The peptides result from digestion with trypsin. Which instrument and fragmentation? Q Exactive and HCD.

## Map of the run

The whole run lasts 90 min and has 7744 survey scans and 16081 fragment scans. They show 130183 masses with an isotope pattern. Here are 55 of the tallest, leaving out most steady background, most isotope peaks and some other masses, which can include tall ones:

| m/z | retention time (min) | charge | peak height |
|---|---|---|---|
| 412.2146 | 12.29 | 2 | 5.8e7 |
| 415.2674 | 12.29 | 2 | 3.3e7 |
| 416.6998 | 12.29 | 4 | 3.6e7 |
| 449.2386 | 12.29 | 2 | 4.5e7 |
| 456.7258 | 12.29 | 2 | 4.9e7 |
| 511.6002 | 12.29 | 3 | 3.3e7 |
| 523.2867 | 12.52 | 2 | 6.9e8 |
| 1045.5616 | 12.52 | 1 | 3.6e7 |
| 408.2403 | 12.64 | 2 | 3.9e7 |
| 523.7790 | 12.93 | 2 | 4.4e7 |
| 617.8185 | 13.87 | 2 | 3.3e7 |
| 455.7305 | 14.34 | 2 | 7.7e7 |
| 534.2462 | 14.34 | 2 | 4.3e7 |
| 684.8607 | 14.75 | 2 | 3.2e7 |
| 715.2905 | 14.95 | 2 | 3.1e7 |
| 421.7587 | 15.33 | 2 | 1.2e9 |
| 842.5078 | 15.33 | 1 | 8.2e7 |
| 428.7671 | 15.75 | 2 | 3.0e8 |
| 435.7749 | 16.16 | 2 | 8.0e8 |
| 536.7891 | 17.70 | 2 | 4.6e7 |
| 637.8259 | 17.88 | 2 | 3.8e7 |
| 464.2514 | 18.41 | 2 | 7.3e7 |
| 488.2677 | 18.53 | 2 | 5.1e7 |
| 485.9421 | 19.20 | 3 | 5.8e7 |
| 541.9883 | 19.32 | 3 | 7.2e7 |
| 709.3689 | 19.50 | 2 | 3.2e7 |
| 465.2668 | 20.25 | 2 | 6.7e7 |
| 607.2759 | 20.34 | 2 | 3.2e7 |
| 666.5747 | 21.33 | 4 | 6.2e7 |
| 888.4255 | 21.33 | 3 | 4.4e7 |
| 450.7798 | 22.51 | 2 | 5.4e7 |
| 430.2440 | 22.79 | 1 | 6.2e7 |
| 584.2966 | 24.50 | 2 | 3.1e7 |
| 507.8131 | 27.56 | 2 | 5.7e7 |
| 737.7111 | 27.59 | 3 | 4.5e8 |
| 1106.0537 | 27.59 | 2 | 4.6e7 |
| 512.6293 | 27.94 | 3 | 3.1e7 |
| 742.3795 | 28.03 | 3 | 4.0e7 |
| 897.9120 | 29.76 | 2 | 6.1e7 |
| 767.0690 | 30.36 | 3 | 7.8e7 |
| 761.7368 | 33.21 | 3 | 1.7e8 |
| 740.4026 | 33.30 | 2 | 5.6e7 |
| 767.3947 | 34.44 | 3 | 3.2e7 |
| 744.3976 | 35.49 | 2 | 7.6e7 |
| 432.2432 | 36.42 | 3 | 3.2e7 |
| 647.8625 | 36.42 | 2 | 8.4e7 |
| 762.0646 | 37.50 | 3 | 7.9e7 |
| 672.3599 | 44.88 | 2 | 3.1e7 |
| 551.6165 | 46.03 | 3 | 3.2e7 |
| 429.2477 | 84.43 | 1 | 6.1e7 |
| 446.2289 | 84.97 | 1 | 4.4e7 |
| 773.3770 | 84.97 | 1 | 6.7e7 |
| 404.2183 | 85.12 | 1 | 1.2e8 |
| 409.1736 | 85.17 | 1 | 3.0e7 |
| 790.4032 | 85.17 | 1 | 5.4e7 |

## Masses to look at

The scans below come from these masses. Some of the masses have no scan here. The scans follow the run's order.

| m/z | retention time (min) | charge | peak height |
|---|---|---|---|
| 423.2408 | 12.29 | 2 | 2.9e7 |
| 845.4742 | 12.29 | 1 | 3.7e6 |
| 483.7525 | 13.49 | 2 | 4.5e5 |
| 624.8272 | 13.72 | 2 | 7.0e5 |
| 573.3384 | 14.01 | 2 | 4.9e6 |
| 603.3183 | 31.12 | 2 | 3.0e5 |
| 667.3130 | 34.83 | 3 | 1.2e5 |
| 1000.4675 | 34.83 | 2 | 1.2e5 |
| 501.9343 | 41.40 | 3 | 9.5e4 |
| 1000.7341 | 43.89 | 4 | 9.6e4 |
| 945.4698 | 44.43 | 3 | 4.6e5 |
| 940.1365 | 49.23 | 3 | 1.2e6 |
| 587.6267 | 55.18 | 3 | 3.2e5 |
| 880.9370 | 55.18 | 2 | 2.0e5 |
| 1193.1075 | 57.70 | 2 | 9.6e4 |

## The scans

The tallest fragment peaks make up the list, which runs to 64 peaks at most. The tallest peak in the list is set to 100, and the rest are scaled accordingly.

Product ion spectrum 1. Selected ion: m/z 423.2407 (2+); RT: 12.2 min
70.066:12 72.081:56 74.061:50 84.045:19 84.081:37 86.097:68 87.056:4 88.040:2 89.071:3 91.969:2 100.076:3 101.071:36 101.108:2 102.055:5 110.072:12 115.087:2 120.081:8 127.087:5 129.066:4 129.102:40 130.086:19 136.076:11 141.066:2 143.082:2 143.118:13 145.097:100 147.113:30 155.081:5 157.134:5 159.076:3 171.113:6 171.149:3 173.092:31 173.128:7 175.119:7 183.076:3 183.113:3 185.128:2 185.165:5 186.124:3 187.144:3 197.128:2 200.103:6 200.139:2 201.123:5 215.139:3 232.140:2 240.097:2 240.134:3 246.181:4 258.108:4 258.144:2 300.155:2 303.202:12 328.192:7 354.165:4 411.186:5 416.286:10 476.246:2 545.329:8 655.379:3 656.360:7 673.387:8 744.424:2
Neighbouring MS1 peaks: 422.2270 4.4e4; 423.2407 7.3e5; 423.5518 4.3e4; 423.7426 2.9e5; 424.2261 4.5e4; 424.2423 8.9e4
Call: TAQELGVK [firm]
Fragment assignments: immonium V at 72.081, a1 at 74.061, immonium E-H2O at 84.045, immonium K-NH3 at 84.081, immonium L/I at 86.097, immonium Q at 101.071, immonium K at 101.108, immonium E at 102.055, y1-H2O at 129.102, y1-NH3 at 130.086, int LG-CO at 143.118, a2 at 145.097, y1 at 147.113, b2-H2O at 155.081, int LG at 171.113, b2 at 173.092, int AQ at 200.103, int QE-H2O at 240.097, y2 at 246.181, int QE at 258.108, int ELG at 300.155, y3 at 303.202, y6-H2O^2 at 328.192, y4 at 416.286, y5 at 545.329, y6-H2O at 655.379, y6-NH3 at 656.360, y6 at 673.387, y7 at 744.424

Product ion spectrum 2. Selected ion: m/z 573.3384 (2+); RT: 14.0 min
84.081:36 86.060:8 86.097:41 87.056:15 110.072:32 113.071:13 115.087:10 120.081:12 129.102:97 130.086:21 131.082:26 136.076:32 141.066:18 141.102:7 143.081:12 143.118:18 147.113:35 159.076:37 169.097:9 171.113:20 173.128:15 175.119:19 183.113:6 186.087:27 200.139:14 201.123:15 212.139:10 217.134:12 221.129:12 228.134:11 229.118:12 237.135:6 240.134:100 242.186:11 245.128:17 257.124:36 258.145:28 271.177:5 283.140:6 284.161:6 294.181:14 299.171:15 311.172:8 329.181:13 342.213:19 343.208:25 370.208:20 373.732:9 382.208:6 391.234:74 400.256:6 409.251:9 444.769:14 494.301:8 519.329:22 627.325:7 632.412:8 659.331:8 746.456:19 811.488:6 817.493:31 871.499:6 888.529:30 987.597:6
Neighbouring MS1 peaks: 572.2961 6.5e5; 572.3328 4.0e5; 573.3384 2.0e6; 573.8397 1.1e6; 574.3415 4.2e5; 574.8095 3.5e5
Call: GTVAANIKPFK [tentative] or GTVAANLKPFK [tentative]
Fragment assignments, taking the likeliest candidate: immonium K-NH3 at 84.081, immonium L/I at 86.097, immonium N at 87.056, int AA-CO at 115.087, immonium F at 120.081, y1-H2O at 129.102, y1-NH3 at 130.086, a2 at 131.082, b2-H2O at 141.066, int AA at 143.081, int VA-CO at 143.118, y1 at 147.113, b2 at 159.076, int VA at 171.113, int TV-CO at 173.128, int TV-H2O at 183.113, int AN at 186.087, int NI-CO at 200.139, int TV at 201.123, int PF-CO at 217.134, int NI at 228.134, b3-H2O at 240.134, int IK at 242.186, int PF at 245.128, int AAN at 257.124, b3 at 258.145, y2 at 294.181, int ANI at 299.171, b4-H2O at 311.172, b4 at 329.181, int AANI at 370.208, y6^2 at 373.732, b5-H2O at 382.208, y3 at 391.234, y7^2 at 409.251, y8^2 at 444.769, y9^2 at 494.301, y4 at 519.329, y5 at 632.412, y6 at 746.456, y7 at 817.493, y8-NH3 at 871.499, y8 at 888.529, y9 at 987.597

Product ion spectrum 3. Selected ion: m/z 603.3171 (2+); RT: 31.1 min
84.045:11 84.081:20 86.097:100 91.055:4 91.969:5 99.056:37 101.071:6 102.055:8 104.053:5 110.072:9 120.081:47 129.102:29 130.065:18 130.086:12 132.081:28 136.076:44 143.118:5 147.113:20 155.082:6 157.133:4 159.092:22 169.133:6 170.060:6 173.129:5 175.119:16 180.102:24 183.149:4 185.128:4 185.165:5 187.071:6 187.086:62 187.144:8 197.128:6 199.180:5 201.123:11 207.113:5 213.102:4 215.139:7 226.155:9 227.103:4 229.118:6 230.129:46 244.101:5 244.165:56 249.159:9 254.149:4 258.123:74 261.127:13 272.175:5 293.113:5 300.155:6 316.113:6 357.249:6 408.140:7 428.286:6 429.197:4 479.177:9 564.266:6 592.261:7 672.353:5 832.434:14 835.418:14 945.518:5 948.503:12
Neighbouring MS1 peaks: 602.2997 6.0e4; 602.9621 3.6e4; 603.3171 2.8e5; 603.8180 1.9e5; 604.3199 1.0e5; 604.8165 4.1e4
Call: AWLYEDAIPK [good]
Fragment assignments: immonium E-H2O at 84.045, immonium K-NH3 at 84.081, immonium L/I at 86.097, immonium E at 102.055, y1-H2O at 129.102, y1-NH3 at 130.086, immonium Y at 136.076, y1 at 147.113, int AI-CO at 157.133, immonium W at 159.092, int AI at 185.128, int DA at 187.071, y2-H2O at 226.155, a2 at 230.129, y2 at 244.165, b2 at 258.123, int YE at 293.113, int DAI at 300.155, int EDA at 316.113, y3 at 357.249, int YED at 408.140, y4 at 428.286, int EDAI at 429.197, int YEDA at 479.177, y6 at 672.353, y7 at 835.418, y8 at 948.503

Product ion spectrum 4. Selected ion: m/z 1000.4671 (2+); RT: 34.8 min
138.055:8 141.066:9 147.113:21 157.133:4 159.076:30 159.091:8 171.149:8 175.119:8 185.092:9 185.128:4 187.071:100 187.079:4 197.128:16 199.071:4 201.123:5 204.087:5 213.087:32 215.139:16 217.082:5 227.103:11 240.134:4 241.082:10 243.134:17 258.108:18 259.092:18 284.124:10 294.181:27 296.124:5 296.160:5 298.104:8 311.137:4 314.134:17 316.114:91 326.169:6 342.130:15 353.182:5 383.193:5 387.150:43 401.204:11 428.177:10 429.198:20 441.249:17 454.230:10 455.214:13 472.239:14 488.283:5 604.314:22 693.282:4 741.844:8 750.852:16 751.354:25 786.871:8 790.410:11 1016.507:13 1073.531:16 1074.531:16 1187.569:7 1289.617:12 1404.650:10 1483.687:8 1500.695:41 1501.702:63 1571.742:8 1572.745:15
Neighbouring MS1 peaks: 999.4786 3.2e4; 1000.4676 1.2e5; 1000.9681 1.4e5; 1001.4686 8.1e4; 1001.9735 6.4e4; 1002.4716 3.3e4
Call: GEEIAPDTNGPESVYFFK [firm]
Fragment assignments: y1 at 147.113, int IA-CO at 157.133, a2 at 159.076, int PD-CO at 185.092, int IA at 185.128, b2 at 187.071, int DT-H2O at 199.071, int PD at 213.087, int EI-CO at 215.139, int DT at 217.082, int PE at 227.103, int EE-H2O at 241.082, int EI at 243.134, int EE at 259.092, int APD at 284.124, y2 at 294.181, int PDT-H2O at 296.124, b3-H2O at 298.104, int YF at 311.137, int PDT at 314.134, b3 at 316.114, a4 at 401.204, int PDTN at 428.177, b4 at 429.198, y3 at 441.249, y4 at 604.314, y13-H2O^2 at 741.844, y13^2 at 750.852, y13^2+i at 751.354, y6 at 790.410, y8 at 1016.507, y9 at 1073.531, y9+i at 1074.531, y10 at 1187.569, y13 at 1500.695, y13+i at 1501.702, y14 at 1571.742, y14+i at 1572.745

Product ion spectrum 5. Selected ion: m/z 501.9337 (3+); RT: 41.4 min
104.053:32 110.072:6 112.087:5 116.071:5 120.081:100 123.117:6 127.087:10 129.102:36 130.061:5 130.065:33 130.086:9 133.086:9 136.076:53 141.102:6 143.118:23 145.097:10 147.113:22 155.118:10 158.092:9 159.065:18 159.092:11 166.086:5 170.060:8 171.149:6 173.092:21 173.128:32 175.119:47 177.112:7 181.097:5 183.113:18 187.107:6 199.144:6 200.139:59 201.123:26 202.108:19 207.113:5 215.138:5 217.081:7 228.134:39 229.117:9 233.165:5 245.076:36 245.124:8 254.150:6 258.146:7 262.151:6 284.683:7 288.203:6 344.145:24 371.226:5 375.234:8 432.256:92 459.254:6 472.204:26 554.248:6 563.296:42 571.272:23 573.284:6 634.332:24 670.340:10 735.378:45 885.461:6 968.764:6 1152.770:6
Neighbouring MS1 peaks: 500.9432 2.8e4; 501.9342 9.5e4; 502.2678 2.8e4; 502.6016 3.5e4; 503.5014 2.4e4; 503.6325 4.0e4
Call: NLDEVVVTAMGISR [firm]
Fragment assignments: immonium M at 104.053, immonium R-NH3 at 112.087, int TA-CO at 145.097, y1-NH3 at 158.092, int VV-CO at 171.149, int TA at 173.092, int VT-CO at 173.128, y1 at 175.119, int VT-H2O at 183.113, int VV at 199.144, a2 at 200.139, int VT at 201.123, int DE-CO at 217.081, b2 at 228.134, int LD at 229.117, int DE at 245.076, y2-NH3 at 245.124, int GIS at 258.146, y2 at 262.151, int DEV at 344.145, int VVTA at 371.226, y3 at 375.234, y4 at 432.256, b4 at 472.204, b5-NH3 at 554.248, y5 at 563.296, b5 at 571.272, y6 at 634.332, b6 at 670.340, y7 at 735.378

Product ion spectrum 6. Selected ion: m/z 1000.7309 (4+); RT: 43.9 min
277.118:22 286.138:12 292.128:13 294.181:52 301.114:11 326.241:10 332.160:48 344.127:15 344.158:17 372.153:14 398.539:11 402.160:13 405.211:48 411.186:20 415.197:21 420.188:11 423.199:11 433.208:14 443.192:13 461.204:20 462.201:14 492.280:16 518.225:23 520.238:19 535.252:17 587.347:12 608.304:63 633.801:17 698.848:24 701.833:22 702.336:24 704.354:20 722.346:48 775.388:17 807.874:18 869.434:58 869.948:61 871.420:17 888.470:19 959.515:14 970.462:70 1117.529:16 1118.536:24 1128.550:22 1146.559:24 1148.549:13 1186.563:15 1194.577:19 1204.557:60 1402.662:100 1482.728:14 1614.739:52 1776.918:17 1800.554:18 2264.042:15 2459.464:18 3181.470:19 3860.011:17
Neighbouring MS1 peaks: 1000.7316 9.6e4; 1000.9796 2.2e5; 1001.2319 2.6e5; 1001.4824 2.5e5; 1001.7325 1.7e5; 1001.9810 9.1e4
Call: KQSGGAGQFGEVHLIVEPYAEGMPDPTSFTFNGQEFK [good]
Fragment assignments: int EF at 277.118, int GEV at 286.138, y2 at 294.181, int LIV at 326.241, int PYA at 332.160, int MPD at 344.127, y3-H2O at 405.211, int PDPT at 411.186, int TFNG at 420.188, int GEVH at 423.199, int FGEV at 433.208, int EPYA at 461.204, int QFGE at 462.201, int PYAEG at 518.225, y5 at 608.304, b13-NH3^2 at 633.801, b14^2 at 698.848, y12^2 at 701.833, y12^2+i at 702.336, y6 at 722.346, y14^2 at 807.874, y8 at 970.462, y9 at 1117.529, b12-H2O at 1128.550, b12 at 1146.559, y10 at 1204.557, y12 at 1402.662, y14 at 1614.739

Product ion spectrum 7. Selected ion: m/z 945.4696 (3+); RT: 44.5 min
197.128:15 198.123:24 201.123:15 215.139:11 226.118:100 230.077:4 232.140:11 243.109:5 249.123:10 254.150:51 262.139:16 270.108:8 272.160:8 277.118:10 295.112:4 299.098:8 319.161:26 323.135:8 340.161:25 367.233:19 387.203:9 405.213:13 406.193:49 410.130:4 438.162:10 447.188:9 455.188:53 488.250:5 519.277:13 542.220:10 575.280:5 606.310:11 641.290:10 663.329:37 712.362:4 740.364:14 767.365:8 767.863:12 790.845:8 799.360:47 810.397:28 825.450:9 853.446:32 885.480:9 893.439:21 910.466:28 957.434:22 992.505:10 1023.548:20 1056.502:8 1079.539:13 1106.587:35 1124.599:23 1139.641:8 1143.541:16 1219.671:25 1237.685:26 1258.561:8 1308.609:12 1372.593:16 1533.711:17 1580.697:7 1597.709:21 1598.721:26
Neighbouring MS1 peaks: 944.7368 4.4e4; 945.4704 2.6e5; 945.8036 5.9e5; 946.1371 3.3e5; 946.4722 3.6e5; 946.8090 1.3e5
Call: KFESTFLGLTIPQNDSVM(ox)FGSLSGDK [firm]
Fragment assignments: int LT-H2O at 197.128, int PQ-CO at 198.123, int SL at 201.123, int LT at 215.139, int PQ at 226.118, int ND at 230.077, int QN at 243.109, int TF at 249.123, int GLT-H2O at 254.150, y2 at 262.139, int GLT at 272.160, int FE at 277.118, int M(ox)F at 295.112, y3 at 319.161, int PQN at 340.161, b3-H2O at 387.203, b3 at 405.213, y4 at 406.193, int PQND at 455.188, y5 at 519.277, int PQNDS at 542.220, b5-H2O at 575.280, y6 at 606.310, int PQNDSV at 641.290, y7 at 663.329, a6 at 712.362, b6 at 740.364, y15-CH4SO^2 at 767.365, y15-CH4SO^2+i at 767.863, y15-NH3^2 at 790.845, y15^2 at 799.360, y8 at 810.397, a7 at 825.450, b7 at 853.446, b8-NH3 at 893.439, b8 at 910.466, y9 at 957.434, y10-CH4SO at 992.505, b9 at 1023.548, y10 at 1056.502, y11-CH4SO at 1079.539, b10-H2O at 1106.587, b10 at 1124.599, y11 at 1143.541, b11-H2O at 1219.671, b11 at 1237.685, y12 at 1258.561, y13-CH4SO at 1308.609, y13 at 1372.593, y15-CH4SO at 1533.711, y15-NH3 at 1580.697, y15 at 1597.709, y15+i at 1598.721

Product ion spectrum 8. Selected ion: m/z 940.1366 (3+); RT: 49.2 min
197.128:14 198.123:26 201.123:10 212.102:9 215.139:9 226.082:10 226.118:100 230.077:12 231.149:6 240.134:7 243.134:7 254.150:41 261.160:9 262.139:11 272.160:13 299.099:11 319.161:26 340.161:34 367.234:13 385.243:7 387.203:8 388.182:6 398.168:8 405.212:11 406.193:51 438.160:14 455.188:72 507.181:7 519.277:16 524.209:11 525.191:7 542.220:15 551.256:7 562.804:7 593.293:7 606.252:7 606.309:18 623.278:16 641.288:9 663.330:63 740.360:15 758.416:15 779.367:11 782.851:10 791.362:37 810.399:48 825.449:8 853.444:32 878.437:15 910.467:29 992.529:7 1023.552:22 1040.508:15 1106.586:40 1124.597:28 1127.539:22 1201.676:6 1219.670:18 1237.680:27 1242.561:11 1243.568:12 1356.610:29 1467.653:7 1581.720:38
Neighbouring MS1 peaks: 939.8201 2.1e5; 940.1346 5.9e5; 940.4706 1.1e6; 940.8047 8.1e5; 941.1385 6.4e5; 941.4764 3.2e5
Against scan 7, the neutral mass is about 16.00 Da lighter. Recurring here: that scan's b11, y2, y3, y4, y5, y6, y7 and y8. Shifted by that mass: that scan's y10 to 1040.508, y11 to 1127.539, y12 to 1242.561, y13 to 1356.610, y15 to 1581.720.
Call: KFESTFLGLTIPQNDSVMFGSLSGDK [firm]
Fragment assignments: int LT-H2O at 197.128, int PQ-CO at 198.123, int SL at 201.123, int LT at 215.139, int PQ at 226.118, int ND at 230.077, int GLT-H2O at 254.150, int FL at 261.160, y2 at 262.139, int GLT at 272.160, y3 at 319.161, int PQN at 340.161, int LGLT at 385.243, b3-H2O at 387.203, b3-NH3 at 388.182, b3 at 405.212, y4 at 406.193, int PQND at 455.188, y5 at 519.277, int PQNDS at 542.220, b10^2 at 562.804, b5 at 593.293, y6 at 606.309, int PQNDSV at 641.288, y7 at 663.330, b6 at 740.360, y15-NH3^2 at 782.851, y15^2 at 791.362, y8 at 810.399, a7 at 825.449, b7 at 853.444, b8 at 910.467, b9 at 1023.552, y10 at 1040.508, b10-H2O at 1106.586, b10 at 1124.597, y11 at 1127.539, b11-H2O at 1219.670, b11 at 1237.680, y12 at 1242.561, y12+i at 1243.568, y13 at 1356.610, y14-NH3 at 1467.653, y15 at 1581.720

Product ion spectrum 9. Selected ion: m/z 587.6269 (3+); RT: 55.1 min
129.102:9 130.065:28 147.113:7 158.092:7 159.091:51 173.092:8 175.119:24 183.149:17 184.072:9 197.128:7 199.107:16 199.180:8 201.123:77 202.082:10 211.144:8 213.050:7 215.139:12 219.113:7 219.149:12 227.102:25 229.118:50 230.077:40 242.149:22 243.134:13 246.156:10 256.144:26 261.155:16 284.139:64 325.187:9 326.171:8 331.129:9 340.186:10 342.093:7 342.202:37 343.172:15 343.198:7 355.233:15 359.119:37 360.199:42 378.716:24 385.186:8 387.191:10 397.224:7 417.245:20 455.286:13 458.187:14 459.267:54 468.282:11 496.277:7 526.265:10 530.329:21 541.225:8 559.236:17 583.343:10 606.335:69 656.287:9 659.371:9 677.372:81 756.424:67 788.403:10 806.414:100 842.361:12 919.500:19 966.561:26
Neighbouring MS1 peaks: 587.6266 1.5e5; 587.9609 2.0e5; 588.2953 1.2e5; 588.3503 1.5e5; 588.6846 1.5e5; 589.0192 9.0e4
Call: NDEVTPWIEAFVNAR [firm]
Fragment assignments: y1-NH3 at 158.092, immonium W at 159.091, y1 at 175.119, int TP at 199.107, int VT at 201.123, a2 at 202.082, b2-NH3 at 213.050, int IE-CO at 215.139, int AF at 219.113, int EV at 229.118, b2 at 230.077, int IE at 243.134, y2 at 246.156, int PW-CO at 256.144, int PW at 284.139, b3-NH3 at 342.093, y3-NH3 at 343.172, b3 at 359.119, y3 at 360.199, int TPW at 385.186, int PWI at 397.224, b4 at 458.187, y4 at 459.267, int PWIE at 526.265, b5-H2O at 541.225, b5 at 559.236, y5 at 606.335, b6 at 656.287, y6 at 677.372, y7-H2O at 788.403, y7 at 806.414, b7 at 842.361, y8 at 919.500

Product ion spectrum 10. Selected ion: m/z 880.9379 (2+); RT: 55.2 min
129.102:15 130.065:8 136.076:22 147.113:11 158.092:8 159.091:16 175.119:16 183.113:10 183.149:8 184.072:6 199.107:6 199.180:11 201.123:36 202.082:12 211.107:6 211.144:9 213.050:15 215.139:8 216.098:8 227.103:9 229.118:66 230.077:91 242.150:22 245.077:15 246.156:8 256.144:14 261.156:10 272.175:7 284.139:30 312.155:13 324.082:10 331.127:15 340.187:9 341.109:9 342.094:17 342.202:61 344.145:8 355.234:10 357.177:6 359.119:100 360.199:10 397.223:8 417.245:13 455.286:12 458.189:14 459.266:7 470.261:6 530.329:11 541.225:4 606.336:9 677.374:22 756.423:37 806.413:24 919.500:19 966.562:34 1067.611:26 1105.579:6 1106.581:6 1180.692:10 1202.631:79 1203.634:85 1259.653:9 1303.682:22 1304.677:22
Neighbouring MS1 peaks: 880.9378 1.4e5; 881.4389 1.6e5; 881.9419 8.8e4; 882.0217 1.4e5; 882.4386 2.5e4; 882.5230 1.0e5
The same neutral mass as scan 9, in a different charge state and at about the same time. The peaks in common include that scan's y1, y2, y3, y4, y5, y6, y7 and y8.
Call: NDEVTPWIEAFVNAR [firm]
Fragment assignments: y1-NH3 at 158.092, immonium W at 159.091, y1 at 175.119, int VT-H2O at 183.113, int TP at 199.107, int VT at 201.123, a2 at 202.082, int EV-H2O at 211.107, b2-NH3 at 213.050, int EV at 229.118, b2 at 230.077, int DE at 245.077, y2 at 246.156, int PW-CO at 256.144, int PW at 284.139, a3 at 331.127, b3-H2O at 341.109, b3-NH3 at 342.094, int DEV at 344.145, b3 at 359.119, y3 at 360.199, int PWI at 397.223, b4 at 458.189, y4 at 459.266, b5-H2O at 541.225, y5 at 606.336, y6 at 677.374, y7 at 806.413, y8 at 919.500, y9 at 1105.579, y9+i at 1106.581, y10 at 1202.631, y10+i at 1203.634, y11 at 1303.682, y11+i at 1304.677

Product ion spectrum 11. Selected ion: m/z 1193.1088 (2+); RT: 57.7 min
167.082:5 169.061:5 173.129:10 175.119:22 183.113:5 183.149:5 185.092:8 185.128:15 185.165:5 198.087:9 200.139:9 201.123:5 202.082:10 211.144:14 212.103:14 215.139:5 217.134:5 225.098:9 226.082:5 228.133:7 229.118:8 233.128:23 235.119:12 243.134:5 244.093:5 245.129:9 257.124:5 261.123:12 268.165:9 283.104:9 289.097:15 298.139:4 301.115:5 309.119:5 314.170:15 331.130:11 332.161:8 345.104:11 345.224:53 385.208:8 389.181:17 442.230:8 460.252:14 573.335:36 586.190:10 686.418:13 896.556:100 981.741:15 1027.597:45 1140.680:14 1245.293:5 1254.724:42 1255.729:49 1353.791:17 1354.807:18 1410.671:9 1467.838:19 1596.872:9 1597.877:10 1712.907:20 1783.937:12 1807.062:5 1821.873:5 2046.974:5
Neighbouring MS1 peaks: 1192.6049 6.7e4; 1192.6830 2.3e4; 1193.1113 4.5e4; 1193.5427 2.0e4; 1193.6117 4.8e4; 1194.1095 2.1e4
Call: unknown

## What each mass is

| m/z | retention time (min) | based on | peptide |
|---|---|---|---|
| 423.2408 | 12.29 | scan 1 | TAQELGVK |
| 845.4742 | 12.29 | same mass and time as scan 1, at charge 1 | TAQELGVK |
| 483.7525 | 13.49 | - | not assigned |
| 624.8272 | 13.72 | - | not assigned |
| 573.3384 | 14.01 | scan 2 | GTVAANIKPFK (I or L uncertain) |
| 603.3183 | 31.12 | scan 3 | AWLYEDAIPK |
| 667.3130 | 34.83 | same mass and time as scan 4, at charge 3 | GEEIAPDTNGPESVYFFK |
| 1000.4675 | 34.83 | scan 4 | GEEIAPDTNGPESVYFFK |
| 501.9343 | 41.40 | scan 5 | NLDEVVVTAMGISR |
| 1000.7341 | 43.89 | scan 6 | KQSGGAGQFGEVHLIVEPYAEGMPDPTSFTFNGQEFK |
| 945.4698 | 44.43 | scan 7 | KFESTFLGLTIPQNDSVM(ox)FGSLSGDK |
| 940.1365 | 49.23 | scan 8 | KFESTFLGLTIPQNDSVMFGSLSGDK |
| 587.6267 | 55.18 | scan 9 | NDEVTPWIEAFVNAR |
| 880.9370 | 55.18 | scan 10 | NDEVTPWIEAFVNAR |
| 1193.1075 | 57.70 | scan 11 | not assigned |